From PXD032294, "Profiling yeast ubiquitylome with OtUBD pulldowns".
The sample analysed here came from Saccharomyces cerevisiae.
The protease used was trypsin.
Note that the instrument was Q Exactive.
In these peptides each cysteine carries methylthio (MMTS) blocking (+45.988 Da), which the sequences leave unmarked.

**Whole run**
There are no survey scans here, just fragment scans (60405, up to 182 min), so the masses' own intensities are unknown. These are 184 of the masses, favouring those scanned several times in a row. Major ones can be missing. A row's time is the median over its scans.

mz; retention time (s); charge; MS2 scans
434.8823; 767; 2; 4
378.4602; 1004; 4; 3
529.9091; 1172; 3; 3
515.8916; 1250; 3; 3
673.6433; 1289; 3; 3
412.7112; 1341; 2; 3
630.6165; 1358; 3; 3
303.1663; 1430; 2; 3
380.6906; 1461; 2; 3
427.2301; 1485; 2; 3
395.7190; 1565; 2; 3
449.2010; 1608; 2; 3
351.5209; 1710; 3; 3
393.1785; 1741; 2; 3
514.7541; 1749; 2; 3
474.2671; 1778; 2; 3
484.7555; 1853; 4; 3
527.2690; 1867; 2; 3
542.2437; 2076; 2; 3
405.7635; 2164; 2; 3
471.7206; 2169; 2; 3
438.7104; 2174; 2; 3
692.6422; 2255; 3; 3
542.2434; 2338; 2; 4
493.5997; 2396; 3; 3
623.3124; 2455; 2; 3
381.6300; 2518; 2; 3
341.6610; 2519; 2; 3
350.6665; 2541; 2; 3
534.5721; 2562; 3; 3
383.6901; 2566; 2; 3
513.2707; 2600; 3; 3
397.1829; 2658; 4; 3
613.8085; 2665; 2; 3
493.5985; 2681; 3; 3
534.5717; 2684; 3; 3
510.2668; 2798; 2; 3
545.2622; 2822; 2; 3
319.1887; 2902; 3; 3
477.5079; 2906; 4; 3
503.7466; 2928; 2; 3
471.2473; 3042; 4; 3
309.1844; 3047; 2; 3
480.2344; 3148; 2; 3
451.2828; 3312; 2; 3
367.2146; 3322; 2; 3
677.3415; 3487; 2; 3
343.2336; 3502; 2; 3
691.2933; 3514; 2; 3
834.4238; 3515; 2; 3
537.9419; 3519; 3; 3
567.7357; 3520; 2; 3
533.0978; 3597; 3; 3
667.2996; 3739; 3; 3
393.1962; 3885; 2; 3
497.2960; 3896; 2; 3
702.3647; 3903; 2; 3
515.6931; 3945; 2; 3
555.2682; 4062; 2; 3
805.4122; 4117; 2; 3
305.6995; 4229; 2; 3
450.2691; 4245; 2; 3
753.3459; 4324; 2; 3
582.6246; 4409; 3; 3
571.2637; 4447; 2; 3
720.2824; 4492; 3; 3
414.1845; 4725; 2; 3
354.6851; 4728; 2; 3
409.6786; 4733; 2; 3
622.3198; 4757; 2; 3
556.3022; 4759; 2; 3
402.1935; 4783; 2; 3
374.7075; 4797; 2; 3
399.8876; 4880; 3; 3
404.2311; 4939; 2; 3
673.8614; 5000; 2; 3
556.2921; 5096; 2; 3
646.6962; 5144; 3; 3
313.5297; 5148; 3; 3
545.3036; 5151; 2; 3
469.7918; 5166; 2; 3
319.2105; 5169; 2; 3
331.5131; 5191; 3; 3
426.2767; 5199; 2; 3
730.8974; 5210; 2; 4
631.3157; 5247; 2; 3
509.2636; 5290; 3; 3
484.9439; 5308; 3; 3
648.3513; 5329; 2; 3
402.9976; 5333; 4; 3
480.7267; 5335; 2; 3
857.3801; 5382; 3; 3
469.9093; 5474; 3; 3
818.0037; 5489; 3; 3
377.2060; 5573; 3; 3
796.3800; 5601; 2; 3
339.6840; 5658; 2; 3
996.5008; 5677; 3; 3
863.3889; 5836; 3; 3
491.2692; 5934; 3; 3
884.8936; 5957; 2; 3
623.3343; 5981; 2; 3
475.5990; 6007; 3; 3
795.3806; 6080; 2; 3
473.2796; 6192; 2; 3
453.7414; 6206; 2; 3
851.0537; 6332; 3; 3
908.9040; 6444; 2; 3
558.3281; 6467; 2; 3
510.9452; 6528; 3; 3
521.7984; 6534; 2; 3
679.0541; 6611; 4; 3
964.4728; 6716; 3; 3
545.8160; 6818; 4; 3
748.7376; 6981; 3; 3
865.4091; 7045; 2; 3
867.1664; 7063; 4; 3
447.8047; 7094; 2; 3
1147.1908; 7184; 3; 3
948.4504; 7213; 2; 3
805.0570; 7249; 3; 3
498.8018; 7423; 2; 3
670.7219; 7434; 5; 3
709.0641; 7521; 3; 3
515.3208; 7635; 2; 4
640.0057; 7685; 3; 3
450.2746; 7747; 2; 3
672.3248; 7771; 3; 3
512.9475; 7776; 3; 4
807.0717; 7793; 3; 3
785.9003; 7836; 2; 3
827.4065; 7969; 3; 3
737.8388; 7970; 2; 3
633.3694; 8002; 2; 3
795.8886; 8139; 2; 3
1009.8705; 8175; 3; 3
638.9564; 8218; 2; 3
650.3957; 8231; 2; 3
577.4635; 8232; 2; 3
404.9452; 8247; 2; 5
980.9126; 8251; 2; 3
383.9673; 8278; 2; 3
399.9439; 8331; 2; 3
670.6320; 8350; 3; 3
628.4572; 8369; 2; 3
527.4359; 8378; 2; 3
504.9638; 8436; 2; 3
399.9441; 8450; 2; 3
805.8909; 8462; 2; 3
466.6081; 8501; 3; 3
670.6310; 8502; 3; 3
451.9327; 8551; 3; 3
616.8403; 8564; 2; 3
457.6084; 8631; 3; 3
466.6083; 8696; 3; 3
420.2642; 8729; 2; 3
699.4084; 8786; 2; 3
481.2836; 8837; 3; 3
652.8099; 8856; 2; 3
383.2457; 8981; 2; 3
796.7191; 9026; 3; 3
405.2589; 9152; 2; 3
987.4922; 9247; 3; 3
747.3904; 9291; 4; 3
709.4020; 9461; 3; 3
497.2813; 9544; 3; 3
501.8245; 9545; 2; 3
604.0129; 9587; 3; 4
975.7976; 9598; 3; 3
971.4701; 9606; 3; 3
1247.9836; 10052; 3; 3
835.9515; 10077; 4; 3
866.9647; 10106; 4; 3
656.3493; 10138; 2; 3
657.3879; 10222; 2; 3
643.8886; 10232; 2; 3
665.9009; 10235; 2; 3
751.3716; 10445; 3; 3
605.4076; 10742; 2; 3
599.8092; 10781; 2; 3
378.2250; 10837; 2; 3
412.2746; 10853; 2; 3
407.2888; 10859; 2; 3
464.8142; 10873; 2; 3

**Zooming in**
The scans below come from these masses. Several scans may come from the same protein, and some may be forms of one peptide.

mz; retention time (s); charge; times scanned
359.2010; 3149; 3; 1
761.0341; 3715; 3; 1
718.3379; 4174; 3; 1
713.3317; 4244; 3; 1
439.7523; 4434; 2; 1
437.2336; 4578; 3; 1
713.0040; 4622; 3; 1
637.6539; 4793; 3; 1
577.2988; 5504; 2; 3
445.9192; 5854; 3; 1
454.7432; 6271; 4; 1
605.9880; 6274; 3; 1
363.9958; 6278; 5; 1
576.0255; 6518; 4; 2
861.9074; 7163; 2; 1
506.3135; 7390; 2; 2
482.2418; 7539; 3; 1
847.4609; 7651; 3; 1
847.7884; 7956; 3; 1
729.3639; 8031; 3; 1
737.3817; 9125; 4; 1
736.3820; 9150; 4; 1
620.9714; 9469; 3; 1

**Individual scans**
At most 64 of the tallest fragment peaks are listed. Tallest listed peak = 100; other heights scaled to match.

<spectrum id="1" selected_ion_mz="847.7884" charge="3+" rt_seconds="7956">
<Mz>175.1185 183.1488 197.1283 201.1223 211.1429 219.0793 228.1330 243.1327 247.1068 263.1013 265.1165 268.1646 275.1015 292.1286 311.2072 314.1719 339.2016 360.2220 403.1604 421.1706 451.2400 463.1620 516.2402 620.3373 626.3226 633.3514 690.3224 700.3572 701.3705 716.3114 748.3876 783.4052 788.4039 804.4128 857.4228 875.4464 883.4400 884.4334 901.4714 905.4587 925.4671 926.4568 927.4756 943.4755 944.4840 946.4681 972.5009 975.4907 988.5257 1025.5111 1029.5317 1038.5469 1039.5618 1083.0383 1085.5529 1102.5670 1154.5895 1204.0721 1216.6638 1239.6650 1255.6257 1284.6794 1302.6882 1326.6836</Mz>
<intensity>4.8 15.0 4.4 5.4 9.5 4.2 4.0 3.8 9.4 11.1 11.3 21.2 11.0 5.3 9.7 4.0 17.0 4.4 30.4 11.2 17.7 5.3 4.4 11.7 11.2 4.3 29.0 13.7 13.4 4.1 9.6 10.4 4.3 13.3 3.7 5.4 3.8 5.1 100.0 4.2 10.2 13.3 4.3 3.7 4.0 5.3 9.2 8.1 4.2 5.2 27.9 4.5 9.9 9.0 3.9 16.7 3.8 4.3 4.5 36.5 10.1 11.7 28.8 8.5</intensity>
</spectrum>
Peak assignments:
- 901.4714: y9
- 1239.6650: y13
- 1302.6882: b13
- 1029.5317: y11
- 268.1646: internal PLG
- 451.2400: y9 2+
- 339.2016: internal PLGA
- 1102.5670: b11
- 183.1488: internal PL-CO
- 700.3572: b14 2+
- 701.3705: b7
- 804.4128: y8
- 1284.6794: b13-H2O
- 620.3373: y13 2+
- 748.3876: b15-NH3 2+
- 211.1429: internal PL
- 972.5009: y10
- 1083.0383: b23-NH3 2+
- 1326.6836: y14
- 201.1223: internal SI
- 875.4464: b9
- 946.4681: b20-NH3 2+
- 884.4334: y9-NH3
- 360.2220: y3
- 788.4039: b8
- 633.3514: y6
- 988.5257: b10
- 228.1330: internal LN
- 1085.5529: b11-NH3
- 857.4228: b9-H2O
Rank 1: KN(deam)SISGLSSLNLSPLGAPGNSSVNVK
Confidence in the match: 0.90
Competing matches: none close
Protein: Arrestin-related trafficking adapter 3 (ALY2, P47029)

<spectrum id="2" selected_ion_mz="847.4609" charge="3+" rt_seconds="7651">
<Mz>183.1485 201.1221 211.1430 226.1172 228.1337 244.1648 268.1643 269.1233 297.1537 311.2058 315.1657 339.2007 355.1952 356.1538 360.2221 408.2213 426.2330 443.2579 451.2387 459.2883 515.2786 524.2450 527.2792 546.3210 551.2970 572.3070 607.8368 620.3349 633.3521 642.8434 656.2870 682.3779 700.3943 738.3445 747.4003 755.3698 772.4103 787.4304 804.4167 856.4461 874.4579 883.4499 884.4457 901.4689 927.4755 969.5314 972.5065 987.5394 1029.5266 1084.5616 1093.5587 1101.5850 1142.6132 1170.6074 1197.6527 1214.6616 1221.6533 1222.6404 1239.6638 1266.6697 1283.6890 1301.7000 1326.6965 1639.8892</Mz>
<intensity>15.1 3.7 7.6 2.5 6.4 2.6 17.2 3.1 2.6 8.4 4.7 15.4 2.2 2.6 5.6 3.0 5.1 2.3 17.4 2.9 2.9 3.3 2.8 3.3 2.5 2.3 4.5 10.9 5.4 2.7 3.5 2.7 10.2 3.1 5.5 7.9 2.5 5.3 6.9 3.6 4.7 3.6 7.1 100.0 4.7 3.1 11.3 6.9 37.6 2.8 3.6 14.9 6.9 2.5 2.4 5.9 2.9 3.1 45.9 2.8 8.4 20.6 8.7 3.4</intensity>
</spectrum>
Relative to scan 1, this peptide measures about 0.98 Da lighter. Shared peaks include that scan's y8, y9, y9 2+, y10, y11, y13, y13 2+ and y14. Moved by the same mass: that scan's b7 to 700.3943, b8 to 787.4304, b9 to 874.4579, b10 to 987.5394, b11 to 1101.5850.
Peak assignments:
- 901.4689: y9
- 1239.6638: y13
- 1029.5266: y11
- 1301.7000: b13
- 451.2387: y9 2+
- 268.1643: internal PLG
- 339.2007: internal PLGA
- 183.1485: internal PL-CO
- 1101.5850: b11
- 972.5065: y10
- 620.3349: y13 2+
- 700.3943: b7
- 1326.6965: y14
- 1283.6890: b13-H2O
- 211.1430: internal PL
- 884.4457: y9-NH3
- 987.5394: b10
- 804.4167: y8
- 1142.6132: y12
- 228.1337: internal LN
- 1214.6616: b12
- 360.2221: y3
- 747.4003: y7
- 633.3521: y6
- 787.4304: b8
- 426.2330: b4-NH3
- 315.1657: internal NSI
- 874.4579: b9
- 607.8368: b12 2+
- 201.1221: internal SI
- 856.4461: b9-H2O
- 1639.8892: b17
- 546.3210: y5
- 269.1233: internal PGN
- 1222.6404: y13-NH3
- 969.5314: b10-H2O
- 1221.6533: y13-H2O
- 459.2883: y4
- 1084.5616: b11-NH3
- 682.3779: b7-H2O
- 642.8434: b13-NH3 2+
- 356.1538: internal PGNS
- 297.1537: internal NSI-H2O
- 226.1172: b2-NH3
- 551.2970: b11 2+
- 443.2579: b4
- 355.1952: internal SPLG
Rank 1: KNSISGLSSLNLSPLGAPGNSSVNVK
Confidence in the match: 0.99
Competing matches: none close
Protein: Arrestin-related trafficking adapter 3 (ALY2, P47029)

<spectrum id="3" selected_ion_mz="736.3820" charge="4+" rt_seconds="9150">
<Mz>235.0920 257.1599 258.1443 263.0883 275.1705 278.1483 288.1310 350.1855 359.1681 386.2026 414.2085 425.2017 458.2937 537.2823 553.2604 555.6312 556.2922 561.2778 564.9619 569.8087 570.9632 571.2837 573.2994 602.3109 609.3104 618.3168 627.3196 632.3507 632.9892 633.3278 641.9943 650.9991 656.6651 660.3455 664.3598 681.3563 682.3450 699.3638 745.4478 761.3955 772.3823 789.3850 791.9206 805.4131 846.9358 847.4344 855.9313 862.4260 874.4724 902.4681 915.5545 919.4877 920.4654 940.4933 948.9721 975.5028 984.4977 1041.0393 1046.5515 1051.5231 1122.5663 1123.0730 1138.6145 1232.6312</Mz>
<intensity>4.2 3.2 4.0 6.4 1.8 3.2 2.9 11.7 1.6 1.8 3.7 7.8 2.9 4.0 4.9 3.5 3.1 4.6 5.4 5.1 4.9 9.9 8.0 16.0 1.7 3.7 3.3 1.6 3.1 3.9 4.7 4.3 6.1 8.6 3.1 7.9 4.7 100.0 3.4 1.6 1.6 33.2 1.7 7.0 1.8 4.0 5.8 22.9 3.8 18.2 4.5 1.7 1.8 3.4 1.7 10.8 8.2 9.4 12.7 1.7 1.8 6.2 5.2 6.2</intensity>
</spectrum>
Peak assignments:
- 699.3638: y6
- 789.3850: b6
- 862.4260: y7
- 902.4681: b7
- 602.3109: y5
- 1046.5515: y9
- 350.1855: y6 2+
- 975.5028: y8
- 1041.0393: b17 2+
- 660.3455: b5
- 984.4977: b16 2+
- 573.2994: b9 2+
- 681.3563: y6-H2O
- 425.2017: internal PPTE
- 805.4131: b13 2+
- 1232.6312: y10
- 656.6651: b16 3+
- 855.9313: b14 2+
- 570.9632: b14 3+
- 553.2604: internal PPTEQ
- 682.3450: y6-NH3
- 561.2778: b4
- 847.4344: b14-NH3 2+
- 258.1443: y2-NH3
- 537.2823: b13 3+
- 633.3278: b15 3+ isotope
- 874.4724: a7
- 414.2085: b3
- 257.1599: y2-H2O
- 632.9892: b15 3+
- 288.1310: internal TW
- 275.1705: y2
- 386.2026: y3-H2O
- 846.9358: b14-H2O 2+
- 1122.5663: b18 2+
- 948.9721: b15 2+
- 632.3507: a5
- 359.1681: internal TWA
- 761.3955: a6
Rank 1: RQEFVEIKDIVDHTWALYPPTEQK
Confidence in the match: 0.99
Competing matches: none close
Protein: Arrestin-related trafficking adapter 3 (ALY2, P47029)

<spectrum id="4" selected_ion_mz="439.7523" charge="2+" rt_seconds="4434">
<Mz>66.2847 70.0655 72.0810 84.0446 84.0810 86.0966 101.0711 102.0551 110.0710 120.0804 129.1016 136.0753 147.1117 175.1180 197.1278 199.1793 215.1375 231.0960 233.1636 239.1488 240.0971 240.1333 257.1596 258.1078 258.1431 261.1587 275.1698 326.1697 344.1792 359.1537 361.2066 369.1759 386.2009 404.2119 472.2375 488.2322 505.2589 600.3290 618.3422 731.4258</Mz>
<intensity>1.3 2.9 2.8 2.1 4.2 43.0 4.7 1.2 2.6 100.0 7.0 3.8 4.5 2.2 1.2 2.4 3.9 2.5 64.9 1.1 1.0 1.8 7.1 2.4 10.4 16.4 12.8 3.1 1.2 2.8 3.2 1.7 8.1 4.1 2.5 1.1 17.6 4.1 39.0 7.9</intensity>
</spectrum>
Peak assignments:
- 120.0804: imm F
- 233.1636: a2
- 86.0966: imm L/I
- 618.3422: y5
- 505.2589: y4
- 261.1587: b2
- 275.1698: y2
- 258.1431: y2-NH3
- 386.2009: y3-H2O
- 731.4258: y6
- 257.1596: y2-H2O
- 129.1016: y1-H2O
- 101.0711: imm Q
- 147.1117: y1
- 84.0810: imm K-NH3
- 600.3290: y5-H2O
- 404.2119: y3
- 215.1375: internal LT
- 326.1697: internal LTE-H2O
- 359.1537: internal TEQ
- 231.0960: internal TE
- 472.2375: internal LTEQ
- 258.1078: internal EQ
- 84.0446: imm E-H2O
- 344.1792: internal LTE
- 197.1278: internal LT-H2O
- 102.0551: imm E
- 488.2322: y4-NH3
- 240.0971: internal EQ-H2O
Rank 1: FLLTEQK
Confidence in the match: 0.99
Competing matches: none close
Protein: Arrestin-related trafficking adapter 3 (ALY2, P47029)

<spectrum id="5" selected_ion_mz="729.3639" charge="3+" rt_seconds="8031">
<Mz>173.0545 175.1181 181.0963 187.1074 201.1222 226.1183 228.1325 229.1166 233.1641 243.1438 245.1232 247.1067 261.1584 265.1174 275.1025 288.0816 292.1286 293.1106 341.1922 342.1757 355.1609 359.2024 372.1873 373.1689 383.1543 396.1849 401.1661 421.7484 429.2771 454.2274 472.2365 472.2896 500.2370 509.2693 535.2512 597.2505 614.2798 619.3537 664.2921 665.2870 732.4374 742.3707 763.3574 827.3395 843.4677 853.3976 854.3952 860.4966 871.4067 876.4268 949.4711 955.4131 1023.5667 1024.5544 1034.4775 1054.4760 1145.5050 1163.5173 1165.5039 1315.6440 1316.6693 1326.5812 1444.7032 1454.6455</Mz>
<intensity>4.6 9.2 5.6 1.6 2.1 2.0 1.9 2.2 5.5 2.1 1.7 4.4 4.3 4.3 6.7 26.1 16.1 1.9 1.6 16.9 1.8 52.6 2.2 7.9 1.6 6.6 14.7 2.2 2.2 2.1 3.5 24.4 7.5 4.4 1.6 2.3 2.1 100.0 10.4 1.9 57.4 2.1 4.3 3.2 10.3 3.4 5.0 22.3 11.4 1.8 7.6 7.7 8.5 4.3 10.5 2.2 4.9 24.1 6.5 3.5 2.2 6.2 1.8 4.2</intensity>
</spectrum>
Peak assignments:
- 619.3537: y5
- 732.4374: y6
- 359.2024: y3
- 288.0816: b3
- 472.2896: y4
- 1163.5173: b10
- 860.4966: y7
- 342.1757: y3-NH3
- 292.1286: internal YQ
- 401.1661: b4
- 871.4067: b8
- 1034.4775: b9
- 843.4677: y7-NH3
- 175.1181: y1
- 1023.5667: y8
- 373.1689: a4
- 500.2370: b5
- 275.1025: internal EY-H2O
- 1326.5812: b11
- 233.1641: internal IF-CO
- 854.3952: b8-NH3
- 1145.5050: b10-H2O
- 173.0545: b2
- 265.1174: internal EY-CO
- 261.1584: internal IF
- 1454.6455: b12
- 472.2365: a5
- 853.3976: b8-H2O
- 597.2505: b6-NH3
- 229.1166: internal DL
- 372.1873: internal NKE
- 421.7484: y7-H2O 2+
- 742.3707: b7
- 201.1222: internal DL-CO
- 614.2798: b6
- 243.1438: internal NK
- 293.1106: internal EY
- 228.1325: y4-NH3 2+
- 1444.7032: y11
- 245.1232: y2-NH3
- 535.2512: internal NKEY
- 383.1543: b4-H2O
- 341.1922: y3-H2O
Rank 1: N(deam)GDLVNKEYEYQIFIPSR
Confidence in the match: 0.99
Competing matches: none close
Protein: Arrestin-related trafficking adapter 3 (ALY2, P47029)

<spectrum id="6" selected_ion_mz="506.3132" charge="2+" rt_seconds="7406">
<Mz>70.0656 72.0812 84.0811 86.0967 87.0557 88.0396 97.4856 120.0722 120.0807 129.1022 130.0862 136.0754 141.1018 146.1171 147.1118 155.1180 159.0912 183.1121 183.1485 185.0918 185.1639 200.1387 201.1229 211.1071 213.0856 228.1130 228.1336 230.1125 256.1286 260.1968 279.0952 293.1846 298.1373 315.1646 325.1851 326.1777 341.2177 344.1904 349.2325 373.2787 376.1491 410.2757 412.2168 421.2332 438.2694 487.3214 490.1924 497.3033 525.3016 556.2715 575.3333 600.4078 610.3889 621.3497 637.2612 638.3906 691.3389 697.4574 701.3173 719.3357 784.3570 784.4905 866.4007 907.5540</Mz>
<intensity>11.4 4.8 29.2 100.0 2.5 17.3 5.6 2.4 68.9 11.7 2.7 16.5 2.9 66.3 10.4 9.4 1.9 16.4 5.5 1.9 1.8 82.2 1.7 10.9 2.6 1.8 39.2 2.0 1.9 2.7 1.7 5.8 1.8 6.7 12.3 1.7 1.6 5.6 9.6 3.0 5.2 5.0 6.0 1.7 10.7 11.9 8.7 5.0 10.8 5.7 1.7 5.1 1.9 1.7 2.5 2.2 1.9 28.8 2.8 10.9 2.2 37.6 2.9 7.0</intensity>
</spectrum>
Peak assignments:
- 86.0967: imm L/I
- 200.1387: a2
- 228.1336: b2
- 784.4905: y7
- 84.0811: imm K-NH3
- 697.4574: y6
- 183.1121: internal LS-H2O
- 325.1851: internal PIN
- 487.3214: y4
- 129.1022: y1-H2O
- 70.0656: imm P
- 211.1071: b2-NH3
- 525.3016: b5
- 438.2694: internal PINL
- 147.1118: y1
- 349.2325: y6 2+
- 315.1646: b3
- 412.2168: b4
- 600.4078: y5
- 497.3033: precursor-H2O 2+
- 373.2787: y3
- 260.1968: y2
- 130.0862: y1-NH3
- 87.0557: a1
- 185.0918: internal SP
- 298.1373: b3-NH3
- 201.1229: internal LS
- 341.2177: internal INL
Rank 1: NLSPINLLK
Confidence in the match: 0.99
Competing matches: none close
Protein: Arrestin-related trafficking adapter 3 (ALY2, P47029)

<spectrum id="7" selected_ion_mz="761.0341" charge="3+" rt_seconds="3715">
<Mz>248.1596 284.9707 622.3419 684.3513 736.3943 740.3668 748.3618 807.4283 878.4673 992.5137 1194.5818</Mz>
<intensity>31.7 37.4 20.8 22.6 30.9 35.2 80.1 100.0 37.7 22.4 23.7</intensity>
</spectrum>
Peak assignments:
- 807.4283: y7
- 748.3618: b7
- 878.4673: y8
- 248.1596: y2
- 736.3943: y6
- 992.5137: y9
Rank 1: KKM(ox)DASAPNESNNAANNFLTK
Confidence in the match: 0.90
Competing matches: none close
Protein: Arrestin-related trafficking adapter 3 (ALY2, P47029)

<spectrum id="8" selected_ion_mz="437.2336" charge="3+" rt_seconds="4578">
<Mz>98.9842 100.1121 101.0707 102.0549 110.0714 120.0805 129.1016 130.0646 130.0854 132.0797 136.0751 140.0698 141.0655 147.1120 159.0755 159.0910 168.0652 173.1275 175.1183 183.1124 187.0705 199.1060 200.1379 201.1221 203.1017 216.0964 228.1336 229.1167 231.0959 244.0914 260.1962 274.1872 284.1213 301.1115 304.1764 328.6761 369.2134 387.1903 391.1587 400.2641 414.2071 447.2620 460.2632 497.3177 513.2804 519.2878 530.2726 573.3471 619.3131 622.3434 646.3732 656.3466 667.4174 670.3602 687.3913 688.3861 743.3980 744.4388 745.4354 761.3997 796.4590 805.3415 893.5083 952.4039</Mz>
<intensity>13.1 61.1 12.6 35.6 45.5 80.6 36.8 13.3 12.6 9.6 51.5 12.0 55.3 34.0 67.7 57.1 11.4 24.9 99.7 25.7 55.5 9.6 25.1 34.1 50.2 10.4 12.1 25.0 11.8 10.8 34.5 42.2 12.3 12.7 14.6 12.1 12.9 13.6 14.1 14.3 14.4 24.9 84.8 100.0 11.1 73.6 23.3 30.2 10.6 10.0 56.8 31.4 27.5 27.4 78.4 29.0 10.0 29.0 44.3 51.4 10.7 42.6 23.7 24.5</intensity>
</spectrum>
Peak assignments:
- 497.3177: y4
- 175.1183: y1
- 159.0910: imm W
- 203.1017: a2
- 102.0549: imm E
- 667.4174: y6
- 447.2620: y8 2+
- 893.5083: y8
- 400.2641: y3
- 284.1213: internal PEG
- 231.0959: b2
- 796.4590: y7
Rank 1: TEWPEGIPPKR
Confidence in the match: 0.99
Competing matches: none close
Protein: Arrestin-related trafficking adapter 3 (ALY2, P47029) (or a close relative)

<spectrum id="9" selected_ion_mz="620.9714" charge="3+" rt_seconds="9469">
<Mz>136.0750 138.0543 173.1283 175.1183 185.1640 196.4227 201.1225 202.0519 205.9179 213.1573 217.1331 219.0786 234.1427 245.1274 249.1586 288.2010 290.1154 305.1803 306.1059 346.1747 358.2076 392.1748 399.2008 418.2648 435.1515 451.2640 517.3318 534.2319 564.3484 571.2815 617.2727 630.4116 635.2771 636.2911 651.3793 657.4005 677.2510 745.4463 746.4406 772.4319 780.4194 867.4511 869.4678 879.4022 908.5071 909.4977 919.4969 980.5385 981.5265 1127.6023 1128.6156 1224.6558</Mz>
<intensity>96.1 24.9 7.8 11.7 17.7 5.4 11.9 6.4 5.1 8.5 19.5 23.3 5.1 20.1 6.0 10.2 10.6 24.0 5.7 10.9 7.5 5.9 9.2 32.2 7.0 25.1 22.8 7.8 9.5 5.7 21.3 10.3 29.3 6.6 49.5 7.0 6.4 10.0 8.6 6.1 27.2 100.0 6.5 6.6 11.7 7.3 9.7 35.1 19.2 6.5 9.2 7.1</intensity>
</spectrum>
Peak assignments:
- 136.0750: imm Y
- 418.2648: y4
- 305.1803: y3
- 517.3318: y5
- 201.1225: y4-NH3 2+
- 908.5071: y8
- 630.4116: y6
- 745.4463: y7
- 435.1515: b3
- 677.2510: b5
- 306.1059: b2
- 234.1427: y2
Rank 1: DW(kyn)ENQLYYDIVIASK
Confidence in the match: 0.90
Competing matches: none close
Protein: Arrestin-related trafficking adapter 3 (ALY2, P47029)

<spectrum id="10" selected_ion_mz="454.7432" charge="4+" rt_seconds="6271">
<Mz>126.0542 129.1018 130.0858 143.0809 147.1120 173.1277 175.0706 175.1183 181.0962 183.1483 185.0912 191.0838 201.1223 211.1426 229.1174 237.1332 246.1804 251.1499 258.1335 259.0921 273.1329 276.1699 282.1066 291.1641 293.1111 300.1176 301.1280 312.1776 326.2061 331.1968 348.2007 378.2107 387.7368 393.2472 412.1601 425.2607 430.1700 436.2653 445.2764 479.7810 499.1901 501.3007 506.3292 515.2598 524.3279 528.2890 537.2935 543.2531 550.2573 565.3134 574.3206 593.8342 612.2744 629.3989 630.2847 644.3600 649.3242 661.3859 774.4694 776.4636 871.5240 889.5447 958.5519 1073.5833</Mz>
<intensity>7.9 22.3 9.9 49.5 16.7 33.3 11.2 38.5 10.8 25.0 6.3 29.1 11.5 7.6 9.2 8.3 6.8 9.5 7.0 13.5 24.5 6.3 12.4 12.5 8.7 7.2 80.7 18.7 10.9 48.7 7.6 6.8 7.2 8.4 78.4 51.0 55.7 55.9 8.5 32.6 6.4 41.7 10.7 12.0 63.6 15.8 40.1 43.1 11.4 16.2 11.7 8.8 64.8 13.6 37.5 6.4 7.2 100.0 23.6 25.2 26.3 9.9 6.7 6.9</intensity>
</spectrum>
Peak assignments:
- 661.3859: y5
- 301.1280: b2
- 412.1601: b3-H2O
- 612.2744: b5-H2O
- 524.3279: y4
- 436.2653: y7 2+
- 430.1700: b3
- 425.2607: y3
- 331.1968: y5 2+
- 543.2531: b4
- 537.2935: y9 2+
- 175.1183: y1
- 630.2847: b5
- 173.1277: internal IS-CO
- 479.7810: y8 2+
- 871.5240: y7
- 183.1483: internal PI-CO
- 273.1329: a2
- 774.4694: y6
- 312.1776: y2
- 528.2890: y9-H2O 2+
- 282.1066: internal DSP-H2O
- 515.2598: a4
- 201.1223: internal IS
- 251.1499: internal IH
- 229.1174: internal ID
- 593.8342: y10 2+
- 293.1111: internal YE
- 237.1332: internal HV
- 348.2007: internal PIH
- 211.1426: internal PI
- 387.7368: y6 2+
- 300.1176: internal DSP
- 1073.5833: y9
- 958.5519: y8
- 644.3600: y5-NH3
- 185.0912: internal SP
Rank 1: HYEISIDSPIHVLHR
Confidence in the match: 0.99
Competing matches: none close
Protein: Arrestin-related trafficking adapter 3 (ALY2, P47029)

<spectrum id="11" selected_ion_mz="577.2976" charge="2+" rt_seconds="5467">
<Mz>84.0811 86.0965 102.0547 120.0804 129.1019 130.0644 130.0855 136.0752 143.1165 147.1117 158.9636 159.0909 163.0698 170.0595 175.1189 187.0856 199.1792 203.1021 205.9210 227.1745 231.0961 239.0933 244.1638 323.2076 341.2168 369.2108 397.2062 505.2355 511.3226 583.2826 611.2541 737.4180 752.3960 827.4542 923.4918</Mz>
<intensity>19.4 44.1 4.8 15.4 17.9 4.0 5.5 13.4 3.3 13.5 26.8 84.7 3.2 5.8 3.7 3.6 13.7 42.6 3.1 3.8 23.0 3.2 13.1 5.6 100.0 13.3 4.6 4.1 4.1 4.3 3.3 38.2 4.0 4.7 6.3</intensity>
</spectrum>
Relative to scan 8, this peptide measures about 156.10 Da lighter. Recurring here: scan 8's b2. Shifted by that mass, divided by the ion's charge: that scan's y3 to 244.1638 (y2 here), y4 to 341.2168 (y3 here), y6 to 511.3226 (y5 here), y8 to 737.4180 (y7 here), y8 2+ to 369.2108 (y7 2+ here).
Peak assignments:
- 341.2168: y3
- 159.0909: imm W
- 86.0965: imm L/I
- 203.1021: a2
- 737.4180: y7
- 231.0961: b2
- 84.0811: imm K-NH3
- 129.1019: y1-H2O
- 147.1117: y1
- 369.2108: y7 2+
- 244.1638: y2
- 923.4918: y8
- 323.2076: y3-H2O
- 130.0855: y1-NH3
- 102.0547: imm E
- 397.2062: internal PEGI
- 511.3226: y5
Rank 1: TEWPEGIPPK
Confidence in the match: 0.99
Competing matches: none close
Protein: Arrestin-related trafficking adapter 3 (ALY2, P47029) (or a close relative)

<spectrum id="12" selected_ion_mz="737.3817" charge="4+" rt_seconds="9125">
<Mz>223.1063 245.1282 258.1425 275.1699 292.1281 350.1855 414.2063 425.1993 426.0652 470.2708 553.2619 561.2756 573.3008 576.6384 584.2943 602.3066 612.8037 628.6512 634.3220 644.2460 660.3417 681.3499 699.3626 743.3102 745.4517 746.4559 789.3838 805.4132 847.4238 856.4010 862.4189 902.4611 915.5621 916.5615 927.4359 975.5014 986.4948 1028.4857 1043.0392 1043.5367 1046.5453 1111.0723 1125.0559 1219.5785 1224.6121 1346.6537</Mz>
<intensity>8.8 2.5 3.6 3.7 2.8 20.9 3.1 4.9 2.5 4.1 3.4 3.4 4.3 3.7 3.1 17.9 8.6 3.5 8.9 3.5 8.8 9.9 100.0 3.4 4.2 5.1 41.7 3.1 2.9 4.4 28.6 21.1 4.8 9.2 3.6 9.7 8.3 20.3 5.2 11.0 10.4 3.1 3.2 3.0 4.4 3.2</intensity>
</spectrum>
Compared with scan 3, the neutral mass is about 4.00 Da heavier. Shared peaks include that scan's b13 2+, y2, y5, y6, y6 2+, y7, y8 and y9. Moved by the same mass, divided by the ion's charge: that scan's b15 3+ to 634.3220, b16 2+ to 986.4948, b17 2+ to 1043.0392.
Peak assignments:
- 699.3626: y6
- 789.3838: b6
- 862.4189: y7
- 902.4611: b7
- 350.1855: y6 2+
- 602.3066: y5
- 1043.5367: b17 2+ isotope
- 1046.5453: y9
- 681.3499: y6-H2O
- 975.5014: y8
- 634.3220: b15 3+
- 660.3417: b5
- 986.4948: b16 2+
- 1043.0392: b17 2+
- 425.1993: internal PPTE
- 573.3008: b9 2+
- 275.1699: y2
- 258.1425: y2-NH3
- 561.2756: b4
- 553.2619: internal PPTEQ
- 805.4132: b13 2+
- 584.2943: y5-H2O
- 414.2063: b3
- 1219.5785: y10-NH3
- 847.4238: b14-NH3 2+
- 292.1281: internal TW(kyn)
Rank 1: RQEFVEIKDIVDHTW(kyn)ALYPPTEQK
Confidence in the match: 0.85
Competing matches: none close
Protein: Arrestin-related trafficking adapter 3 (ALY2, P47029)

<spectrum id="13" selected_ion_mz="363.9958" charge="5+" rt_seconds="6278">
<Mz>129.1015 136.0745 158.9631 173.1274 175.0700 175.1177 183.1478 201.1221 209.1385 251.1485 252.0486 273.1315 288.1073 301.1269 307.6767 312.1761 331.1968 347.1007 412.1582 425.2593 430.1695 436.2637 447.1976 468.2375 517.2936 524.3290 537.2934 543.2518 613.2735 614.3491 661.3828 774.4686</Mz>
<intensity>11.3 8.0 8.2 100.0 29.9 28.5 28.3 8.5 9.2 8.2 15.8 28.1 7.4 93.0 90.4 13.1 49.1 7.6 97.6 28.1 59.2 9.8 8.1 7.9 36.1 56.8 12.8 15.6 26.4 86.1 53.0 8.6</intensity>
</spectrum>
The same neutral mass as scan 10, at another charge and at about the same time. Shared peaks include scan 10's y2, y3, y4, y5, y5 2+, y6, y7 2+ and y9 2+.
Peak assignments:
- 173.1274: internal IS-CO
- 412.1582: b3-H2O
- 301.1269: b2
- 430.1695: b3
- 524.3290: y4
- 661.3828: y5
- 331.1968: y5 2+
- 175.1177: y1
- 273.1315: a2
- 425.2593: y3
- 543.2518: b4
- 312.1761: y2
- 537.2934: y9 2+
- 436.2637: y7 2+
- 774.4686: y6
- 201.1221: internal IS
- 251.1485: internal IH
- 136.0745: imm Y
Rank 1: HYEISIDSPIHVLHR
Confidence in the match: 0.99
Competing matches: none close
Protein: Arrestin-related trafficking adapter 3 (ALY2, P47029)

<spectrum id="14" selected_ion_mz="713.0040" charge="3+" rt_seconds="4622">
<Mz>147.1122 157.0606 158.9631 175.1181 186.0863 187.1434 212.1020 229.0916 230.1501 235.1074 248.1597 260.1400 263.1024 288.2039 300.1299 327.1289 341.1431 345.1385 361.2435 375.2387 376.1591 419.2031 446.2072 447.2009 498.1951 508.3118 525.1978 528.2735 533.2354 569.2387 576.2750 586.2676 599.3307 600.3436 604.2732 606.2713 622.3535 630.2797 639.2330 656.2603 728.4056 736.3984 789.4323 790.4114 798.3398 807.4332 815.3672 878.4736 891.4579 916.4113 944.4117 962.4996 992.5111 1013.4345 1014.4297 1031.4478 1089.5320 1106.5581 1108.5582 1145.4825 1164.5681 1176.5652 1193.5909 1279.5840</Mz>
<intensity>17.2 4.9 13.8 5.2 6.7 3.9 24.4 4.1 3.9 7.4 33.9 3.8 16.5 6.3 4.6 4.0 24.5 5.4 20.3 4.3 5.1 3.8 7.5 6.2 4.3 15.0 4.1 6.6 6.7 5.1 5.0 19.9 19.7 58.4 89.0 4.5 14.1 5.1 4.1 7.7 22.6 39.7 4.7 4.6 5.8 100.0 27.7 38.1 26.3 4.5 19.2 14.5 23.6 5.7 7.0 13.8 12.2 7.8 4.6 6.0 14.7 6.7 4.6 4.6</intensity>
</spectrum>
Relative to scan 7, this peptide measures about 144.09 Da lighter. The peaks in common include scan 7's y2, y6, y7, y8 and y9. Shifted by that mass: that scan's b7 to 604.2732 (b6 here).
Peak assignments:
- 807.4332: y7
- 604.2732: b6
- 736.3984: y6
- 878.4736: y8
- 248.1597: y2
- 815.3672: b8
- 341.1431: internal PNE
- 212.1020: internal PN
- 992.5111: y9
- 361.2435: y3
- 586.2676: b6-H2O
- 944.4117: b9
- 147.1122: y1
- 508.3118: y4
- 622.3535: y5
- 1031.4478: b10
- 1089.5320: y10-NH3
- 1106.5581: y10
- 656.2603: internal PNESNN
- 446.2072: b4
- 1014.4297: b10-NH3
- 533.2354: b5
- 186.0863: internal NA
- 1176.5652: y11-NH3
- 447.2009: internal ANNF
- 1145.4825: b11
- 798.3398: b8-NH3
- 1013.4345: b10-H2O
- 345.1385: internal DASA
- 376.1591: internal NNF
- 576.2750: a6
- 789.4323: y7-H2O
- 1193.5909: y11
- 300.1299: internal NNA
- 790.4114: y7-NH3
- 916.4113: a9
- 229.0916: internal NN
- 230.1501: y2-H2O
- 260.1400: b2
Rank 1: KMDASAPNESNNAANNFLTK
Confidence in the match: 0.99
Competing matches: none close
Protein: Arrestin-related trafficking adapter 3 (ALY2, P47029)
Probable second peptide in the scan: FDSDAYQPQSLR, charge 2, m/z 713.83; its peaks: y1 175.1181, b2 263.1024, y2 288.2039, y5 600.3436, y6 728.4056, y8 962.4996, y10 1164.5681, y11 1279.5840

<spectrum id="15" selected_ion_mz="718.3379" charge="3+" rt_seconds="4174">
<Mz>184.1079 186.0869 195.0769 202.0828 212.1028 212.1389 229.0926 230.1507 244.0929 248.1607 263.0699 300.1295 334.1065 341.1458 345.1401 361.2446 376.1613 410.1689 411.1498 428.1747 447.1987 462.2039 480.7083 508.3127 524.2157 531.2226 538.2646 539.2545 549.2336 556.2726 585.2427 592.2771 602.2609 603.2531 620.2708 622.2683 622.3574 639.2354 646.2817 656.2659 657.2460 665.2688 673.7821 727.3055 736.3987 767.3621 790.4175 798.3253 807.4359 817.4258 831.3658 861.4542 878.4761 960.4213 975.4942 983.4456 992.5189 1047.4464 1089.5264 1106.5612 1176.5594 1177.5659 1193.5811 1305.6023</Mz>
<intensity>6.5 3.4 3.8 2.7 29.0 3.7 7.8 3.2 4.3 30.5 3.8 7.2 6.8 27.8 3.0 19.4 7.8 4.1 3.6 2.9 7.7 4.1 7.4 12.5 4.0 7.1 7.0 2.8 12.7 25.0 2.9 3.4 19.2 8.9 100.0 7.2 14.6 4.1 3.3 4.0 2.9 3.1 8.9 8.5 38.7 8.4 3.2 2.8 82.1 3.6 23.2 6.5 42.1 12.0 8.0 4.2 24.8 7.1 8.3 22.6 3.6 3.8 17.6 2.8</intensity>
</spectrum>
Compared with scan 14, this peptide measures about 16.00 Da heavier. Shared peaks include that scan's y4, y5, y6, y7, y8, y9, y10 and y11. Shifted by that mass: that scan's b4 to 462.2039, b5 to 549.2336, b6 to 620.2708, b8 to 831.3658, b9 to 960.4213.
Peak assignments:
- 620.2708: b6
- 807.4359: y7
- 878.4761: y8
- 736.3987: y6
- 248.1607: y2
- 212.1028: internal PN
- 341.1458: internal PNE
- 556.2726: b6-CH4SO
- 992.5189: y9
- 831.3658: b8
- 1106.5612: y10
- 361.2446: y3
- 602.2609: b6-H2O
- 1193.5811: y11
- 622.3574: y5
- 549.2336: b5
- 508.3127: y4
- 960.4213: b9
- 673.7821: b13 2+
- 603.2531: b6-NH3
- 767.3621: y14 2+
- 1089.5264: y10-NH3
- 975.4942: y9-NH3
- 229.0926: internal NN
- 376.1613: internal NNF
- 447.1987: internal ANNF
- 480.7083: b9 2+
- 300.1295: internal NNA
- 1047.4464: b10
- 531.2226: b5-H2O
- 334.1065: internal M(ox)DA
- 184.1079: internal PN-CO
- 861.4542: y8-NH3
- 244.0929: internal NE
- 983.4456: b10-CH4SO
- 462.2039: b4
- 656.2659: internal PNESNN
- 1177.5659: y11-NH3 isotope
- 263.0699: internal M(ox)D
- 212.1389: b2-CH4SO
- 1176.5594: y11-NH3
- 592.2771: a6
- 186.0869: internal NA
- 790.4175: y7-NH3
- 230.1507: y2-H2O
- 665.2688: b13-NH3 2+
- 345.1401: internal DASA
- 428.1747: internal PNES
- 1305.6023: y12-NH3
- 202.0828: internal SN
Rank 1: KM(ox)DASAPNESNNAANNFLTK
Confidence in the match: 0.99
Competing matches: none close
Protein: Arrestin-related trafficking adapter 3 (ALY2, P47029)

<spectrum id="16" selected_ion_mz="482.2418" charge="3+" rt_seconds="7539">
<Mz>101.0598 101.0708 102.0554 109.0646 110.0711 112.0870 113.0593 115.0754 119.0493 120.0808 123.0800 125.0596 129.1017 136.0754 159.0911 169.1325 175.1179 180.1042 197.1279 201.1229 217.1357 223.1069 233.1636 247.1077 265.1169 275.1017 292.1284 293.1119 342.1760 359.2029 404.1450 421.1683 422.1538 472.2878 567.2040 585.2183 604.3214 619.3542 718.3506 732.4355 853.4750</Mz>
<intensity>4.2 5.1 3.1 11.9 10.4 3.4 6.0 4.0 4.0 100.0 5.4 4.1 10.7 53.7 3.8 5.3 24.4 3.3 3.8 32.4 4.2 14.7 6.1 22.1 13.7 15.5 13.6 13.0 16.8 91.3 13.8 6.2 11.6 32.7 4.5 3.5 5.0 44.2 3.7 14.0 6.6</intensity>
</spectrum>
Against scan 5, the neutral mass is about 741.37 Da lighter. Recurring here: that scan's y1, y3, y4, y5 and y6. Moved by the same mass: scan 5's b9 to 293.1119 (b2 here), b10 to 422.1538 (b3 here), b11 to 585.2183 (b4 here).
Peak assignments:
- 120.0808: imm F
- 359.2029: y3
- 136.0754: imm Y
- 619.3542: y5
- 472.2878: y4
- 175.1179: y1
- 342.1760: y3-NH3
- 275.1017: b2-H2O
- 732.4355: y6
- 404.1450: b3-H2O
- 265.1169: a2
- 292.1284: internal YQ
- 293.1119: b2
- 422.1538: b3
- 421.1683: internal EYQ
- 101.0708: imm Q
- 567.2040: b4-H2O
- 585.2183: b4
- 112.0870: imm R-NH3
- 180.1042: y3 2+
- 102.0554: a1
Rank 1: EYEYQIFIPSR
Confidence in the match: 0.99
Competing matches: none close
Protein: Arrestin-related trafficking adapter 3 (ALY2, P47029)

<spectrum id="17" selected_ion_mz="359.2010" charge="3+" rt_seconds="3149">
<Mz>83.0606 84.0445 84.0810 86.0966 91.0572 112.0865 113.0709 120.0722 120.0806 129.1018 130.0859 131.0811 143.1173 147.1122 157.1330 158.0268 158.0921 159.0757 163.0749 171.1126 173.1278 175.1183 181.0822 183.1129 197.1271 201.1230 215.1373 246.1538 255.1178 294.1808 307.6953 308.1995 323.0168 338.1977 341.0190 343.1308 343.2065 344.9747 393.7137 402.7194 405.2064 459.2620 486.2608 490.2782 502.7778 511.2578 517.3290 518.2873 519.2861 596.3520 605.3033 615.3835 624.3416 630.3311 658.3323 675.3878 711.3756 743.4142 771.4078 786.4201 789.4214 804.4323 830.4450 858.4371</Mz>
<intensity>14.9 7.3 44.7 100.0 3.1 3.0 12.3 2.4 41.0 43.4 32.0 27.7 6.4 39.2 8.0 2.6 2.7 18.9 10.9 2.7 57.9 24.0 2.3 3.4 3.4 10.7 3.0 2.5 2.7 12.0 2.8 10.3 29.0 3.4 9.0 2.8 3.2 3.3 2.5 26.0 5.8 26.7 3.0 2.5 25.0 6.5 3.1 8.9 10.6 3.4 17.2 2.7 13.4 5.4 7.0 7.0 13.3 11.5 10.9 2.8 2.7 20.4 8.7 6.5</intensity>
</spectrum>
Peak assignments:
- 86.0966: imm L/I
- 173.1278: internal SI-CO
- 84.0810: imm K-NH3
- 129.1018: y1-H2O
- 120.0806: imm F
- 147.1122: y1
- 130.0859: y1-NH3
- 131.0811: a2
- 459.2620: y8 2+
- 402.7194: y7 2+
- 502.7778: y9 2+
- 804.4323: y7
- 159.0757: b2
- 711.3756: b7
- 294.1808: y2
- 201.1230: internal SI
- 519.2861: y5
- 84.0445: imm E-H2O
- 675.3878: y6
- 183.1129: y3 2+
- 338.1977: y6 2+
- 112.0865: imm R-NH3
- 786.4201: y7-H2O
- 393.7137: y7-H2O 2+
Rank 1: ASIERPGAFK
Confidence in the match: 0.99
Competing matches: none close
Protein: Arrestin-related trafficking adapter 3 (ALY2, P47029)

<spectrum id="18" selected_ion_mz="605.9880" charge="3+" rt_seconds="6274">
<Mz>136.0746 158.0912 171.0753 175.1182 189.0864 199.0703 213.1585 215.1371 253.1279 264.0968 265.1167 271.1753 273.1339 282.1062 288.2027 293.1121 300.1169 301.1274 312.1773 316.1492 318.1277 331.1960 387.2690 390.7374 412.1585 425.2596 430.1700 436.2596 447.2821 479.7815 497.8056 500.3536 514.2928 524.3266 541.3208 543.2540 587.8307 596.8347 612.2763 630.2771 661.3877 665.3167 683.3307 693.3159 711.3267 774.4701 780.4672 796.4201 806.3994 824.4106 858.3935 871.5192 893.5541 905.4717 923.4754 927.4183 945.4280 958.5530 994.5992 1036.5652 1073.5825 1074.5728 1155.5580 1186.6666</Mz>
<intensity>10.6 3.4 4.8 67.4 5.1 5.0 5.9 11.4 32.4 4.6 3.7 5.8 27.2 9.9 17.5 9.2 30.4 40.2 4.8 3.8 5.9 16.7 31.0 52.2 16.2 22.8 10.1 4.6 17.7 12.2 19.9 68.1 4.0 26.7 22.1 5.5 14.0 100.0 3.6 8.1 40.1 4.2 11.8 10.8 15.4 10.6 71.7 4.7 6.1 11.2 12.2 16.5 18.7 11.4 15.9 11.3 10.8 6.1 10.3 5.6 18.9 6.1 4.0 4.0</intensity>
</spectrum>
Same neutral mass as scan 13, in a different charge state and at about the same time. The peaks in common include scan 13's y1, y2, y3, y4, y5, y5 2+, y6 and y7 2+.
Peak assignments:
- 175.1182: y1
- 301.1274: b2
- 661.3877: y5
- 300.1169: internal DSP
- 273.1339: a2
- 524.3266: y4
- 425.2596: y3
- 1073.5825: y9
- 331.1960: y5 2+
- 871.5192: y7
- 412.1585: b3-H2O
- 479.7815: y8 2+
- 858.3935: b7
- 927.4183: b8-H2O
- 945.4280: b8
- 136.0746: imm Y
- 774.4701: y6
- 430.1700: b3
- 282.1062: internal DSP-H2O
- 630.2771: b5
- 958.5530: y8
- 543.2540: b4
- 312.1773: y2
- 436.2596: y7 2+
- 1155.5580: b10
- 1186.6666: y10
- 316.1492: internal SID
- 612.2763: b5-H2O
- 158.0912: y1-NH3
Rank 1: HYEISIDSPIHVLHR
Confidence in the match: 0.99
Competing matches: none close
Protein: Arrestin-related trafficking adapter 3 (ALY2, P47029)

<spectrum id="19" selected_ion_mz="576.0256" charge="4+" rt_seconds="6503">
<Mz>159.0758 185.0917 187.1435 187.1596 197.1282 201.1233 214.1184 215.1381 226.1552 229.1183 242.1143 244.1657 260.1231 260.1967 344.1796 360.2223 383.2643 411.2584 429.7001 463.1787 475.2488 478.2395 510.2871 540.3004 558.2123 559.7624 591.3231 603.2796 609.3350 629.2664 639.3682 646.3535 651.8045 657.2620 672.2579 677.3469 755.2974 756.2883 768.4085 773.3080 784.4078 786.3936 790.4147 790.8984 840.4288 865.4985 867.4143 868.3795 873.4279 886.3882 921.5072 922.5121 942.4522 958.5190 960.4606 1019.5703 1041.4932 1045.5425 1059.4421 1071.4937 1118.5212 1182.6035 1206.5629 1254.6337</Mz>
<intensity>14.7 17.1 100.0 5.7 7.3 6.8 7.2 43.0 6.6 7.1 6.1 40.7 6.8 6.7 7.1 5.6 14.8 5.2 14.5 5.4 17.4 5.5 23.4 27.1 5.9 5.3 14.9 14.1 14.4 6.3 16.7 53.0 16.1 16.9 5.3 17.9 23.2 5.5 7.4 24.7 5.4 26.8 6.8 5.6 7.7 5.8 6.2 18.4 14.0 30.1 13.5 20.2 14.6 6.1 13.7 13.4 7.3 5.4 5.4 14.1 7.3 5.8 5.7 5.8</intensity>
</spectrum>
Peak assignments:
- 646.3535: y6
- 244.1657: y2
- 886.3882: b8
- 773.3080: b7
- 755.2974: b7-H2O
- 868.3795: b8-H2O
- 657.2620: internal PSYDGH
- 651.8045: y12 2+
- 603.2796: y11 2+
- 840.4288: y8
- 1118.5212: y10
- 226.1552: y2-H2O
- 558.2123: b5
- 756.2883: b7-NH3
- 478.2395: y9 2+
- 463.1787: internal PSYD
- 672.2579: b6
- 559.7624: y10 2+
- 411.2584: internal LLPS
Rank 1: LCSHANTLLPSYDGHPASFPK
Confidence in the match: 0.99
Competing matches: none close
Protein: Arrestin-related trafficking adapter 3 (ALY2, P47029)

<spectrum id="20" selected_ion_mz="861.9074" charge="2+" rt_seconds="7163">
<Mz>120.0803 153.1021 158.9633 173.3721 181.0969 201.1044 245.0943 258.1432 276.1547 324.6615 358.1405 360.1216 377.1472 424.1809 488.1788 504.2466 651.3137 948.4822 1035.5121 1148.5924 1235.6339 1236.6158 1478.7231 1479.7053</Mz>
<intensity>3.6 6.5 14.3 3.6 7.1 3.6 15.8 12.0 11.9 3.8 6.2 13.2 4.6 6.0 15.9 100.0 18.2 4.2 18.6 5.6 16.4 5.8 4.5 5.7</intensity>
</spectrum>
Peak assignments:
- 504.2466: y4
- 1035.5121: y9
- 651.3137: y5
- 1235.6339: y11
- 488.1788: b4
- 245.0943: b2
- 360.1216: b3
- 258.1432: y2-H2O
- 276.1547: y2
- 181.0969: b2-CH4SO
- 358.1405: internal PME
- 424.1809: b4-CH4SO
- 1148.5924: y10
- 1478.7231: y13
- 948.4822: y8
- 120.0803: imm F
Rank 1: PM(ox)DQSISSPLFPMEK
Confidence in the match: 0.99
Competing matches: none close
Protein: Arrestin-related trafficking adapter 3 (ALY2, P47029)

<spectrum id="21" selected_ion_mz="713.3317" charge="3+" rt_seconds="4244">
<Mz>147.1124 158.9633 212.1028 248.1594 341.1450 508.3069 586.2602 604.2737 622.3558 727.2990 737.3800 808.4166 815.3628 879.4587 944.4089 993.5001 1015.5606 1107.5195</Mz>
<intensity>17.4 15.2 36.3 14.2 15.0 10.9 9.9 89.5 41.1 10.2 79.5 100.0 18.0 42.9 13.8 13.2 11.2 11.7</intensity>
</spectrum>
Relative to scan 14, the neutral mass is about 0.98 Da heavier. Shared peaks include that scan's b6, b8, b9, y1, y2, y4 and y5. Shifted by that mass: scan 14's y6 to 737.3800, y7 to 808.4166, y8 to 879.4587, y9 to 993.5001.
Peak assignments:
- 808.4166: y7
- 604.2737: b6
- 737.3800: y6
- 879.4587: y8
- 622.3558: y5
- 212.1028: internal PN
- 815.3628: b8
- 147.1124: y1
- 341.1450: internal PNE
- 248.1594: y2
- 944.4089: b9
- 993.5001: y9
- 508.3069: y4
- 586.2602: b6-H2O
Rank 1: KMDASAPNESNNAAN(deam)NFLTK
Confidence in the match: 0.85
Competing matches: KMDASAPNESNNAANN(deam)FLTK 0.15
Protein: Arrestin-related trafficking adapter 3 (ALY2, P47029)

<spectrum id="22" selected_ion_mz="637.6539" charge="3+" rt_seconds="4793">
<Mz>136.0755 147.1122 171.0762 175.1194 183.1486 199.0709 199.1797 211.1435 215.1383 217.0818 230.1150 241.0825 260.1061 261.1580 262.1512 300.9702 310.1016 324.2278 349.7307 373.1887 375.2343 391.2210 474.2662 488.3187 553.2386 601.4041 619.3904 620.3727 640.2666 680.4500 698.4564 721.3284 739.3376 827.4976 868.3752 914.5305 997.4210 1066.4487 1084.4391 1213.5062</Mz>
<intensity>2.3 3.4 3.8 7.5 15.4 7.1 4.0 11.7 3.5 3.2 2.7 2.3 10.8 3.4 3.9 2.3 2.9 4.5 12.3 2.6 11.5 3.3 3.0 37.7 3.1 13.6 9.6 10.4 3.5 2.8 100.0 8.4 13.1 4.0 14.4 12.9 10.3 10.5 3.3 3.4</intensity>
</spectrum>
Peak assignments:
- 698.4564: y6
- 488.3187: y4
- 183.1486: internal PI-CO
- 868.3752: b8
- 601.4041: y5
- 739.3376: b7
- 914.5305: y8
- 349.7307: y6 2+
- 211.1435: internal PI
- 375.2343: y3
- 1066.4487: b10-H2O
- 997.4210: b9
- 721.3284: b7-H2O
- 175.1194: y1
- 199.0709: internal ES-H2O
- 324.2278: internal PII
- 827.4976: y7
- 262.1512: y2
- 640.2666: b6
- 1213.5062: b11
- 217.0818: internal ES
- 553.2386: b5
- 680.4500: y6-H2O
- 230.1150: b2
Rank 1: TQAHN(deam)SVEESEPIIISR
Confidence in the match: 0.95
Competing matches: none close
Protein: Arrestin-related trafficking adapter 3 (ALY2, P47029)

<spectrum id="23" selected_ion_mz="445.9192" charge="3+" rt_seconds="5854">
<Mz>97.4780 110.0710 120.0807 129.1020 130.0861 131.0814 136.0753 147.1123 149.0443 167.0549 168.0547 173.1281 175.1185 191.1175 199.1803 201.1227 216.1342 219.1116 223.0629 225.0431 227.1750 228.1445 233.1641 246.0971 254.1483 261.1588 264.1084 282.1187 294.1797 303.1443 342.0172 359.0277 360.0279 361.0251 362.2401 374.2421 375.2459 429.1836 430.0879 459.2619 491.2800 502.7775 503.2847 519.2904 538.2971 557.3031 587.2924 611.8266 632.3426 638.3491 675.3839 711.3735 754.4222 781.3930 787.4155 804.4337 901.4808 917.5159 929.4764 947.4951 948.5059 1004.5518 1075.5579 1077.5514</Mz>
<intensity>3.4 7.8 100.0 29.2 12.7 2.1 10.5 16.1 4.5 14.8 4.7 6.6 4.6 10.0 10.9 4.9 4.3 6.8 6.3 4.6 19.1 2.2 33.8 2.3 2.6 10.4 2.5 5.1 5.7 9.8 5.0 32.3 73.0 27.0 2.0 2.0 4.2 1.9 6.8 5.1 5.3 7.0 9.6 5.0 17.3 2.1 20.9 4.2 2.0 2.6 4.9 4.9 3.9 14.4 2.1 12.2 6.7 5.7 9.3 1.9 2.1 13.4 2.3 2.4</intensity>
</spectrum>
Relative to scan 17, this peptide measures about 260.15 Da heavier. The peaks in common include scan 17's y1, y2, y5, y7, y8 2+ and y9 2+.
Peak assignments:
- 120.0807: imm F
- 233.1641: a2
- 129.1020: y1-H2O
- 538.2971: y10 2+
- 147.1123: y1
- 1004.5518: y9
- 130.0861: y1-NH3
- 804.4337: y7
- 261.1588: b2
- 502.7775: y9 2+
- 294.1797: y2
- 917.5159: y8
- 459.2619: y8 2+
- 519.2904: y5
- 611.8266: y11 2+
Rank 1: LFASIERPGAFK
Confidence in the match: 0.99
Competing matches: none close
Protein: Arrestin-related trafficking adapter 3 (ALY2, P47029)

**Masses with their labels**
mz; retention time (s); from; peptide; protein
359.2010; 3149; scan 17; ASIERPGAFK; ALY2
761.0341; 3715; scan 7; KKM(ox)DASAPNESNNAANNFLTK; ALY2
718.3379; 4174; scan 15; KM(ox)DASAPNESNNAANNFLTK; ALY2
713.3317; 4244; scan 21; KMDASAPNESNNAAN(deam)NFLTK (site uncertain); ALY2
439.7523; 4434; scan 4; FLLTEQK; ALY2
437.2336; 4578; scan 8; TEWPEGIPPKR; ALY2 (or a close relative)
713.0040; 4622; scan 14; KMDASAPNESNNAANNFLTK; ALY2
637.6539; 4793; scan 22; TQAHN(deam)SVEESEPIIISR; ALY2
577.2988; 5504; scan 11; TEWPEGIPPK; ALY2 (or a close relative)
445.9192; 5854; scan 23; LFASIERPGAFK; ALY2
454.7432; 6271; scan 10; HYEISIDSPIHVLHR; ALY2
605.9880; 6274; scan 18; HYEISIDSPIHVLHR; ALY2
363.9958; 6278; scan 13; HYEISIDSPIHVLHR; ALY2
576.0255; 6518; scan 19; LCSHANTLLPSYDGHPASFPK; ALY2
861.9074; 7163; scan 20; PM(ox)DQSISSPLFPMEK; ALY2
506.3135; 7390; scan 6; NLSPINLLK; ALY2
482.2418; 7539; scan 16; EYEYQIFIPSR; ALY2
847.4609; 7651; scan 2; KNSISGLSSLNLSPLGAPGNSSVNVK; ALY2
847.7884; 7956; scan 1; KN(deam)SISGLSSLNLSPLGAPGNSSVNVK; ALY2
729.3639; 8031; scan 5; N(deam)GDLVNKEYEYQIFIPSR; ALY2
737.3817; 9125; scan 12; RQEFVEIKDIVDHTW(kyn)ALYPPTEQK; ALY2
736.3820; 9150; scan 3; RQEFVEIKDIVDHTWALYPPTEQK; ALY2
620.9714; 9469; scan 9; DW(kyn)ENQLYYDIVIASK; ALY2

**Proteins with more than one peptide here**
- Scans 1, 2, 3, 4, 5, 6, 7, 8, 9, 10, 11, 12, 13, 14, 15, 16, 17, 18, 19, 20, 21, 22 and 23: 17 peptides of Arrestin-related trafficking adapter 3 (ALY2, P47029). These scans cover residues 2-16, 88-121, 124-144, 164-189, 211-219, 317-328, 342-373, 424-430, 458-475 and 513-548 of its 1046 residues. 2 of the peptides could also come from a close relative.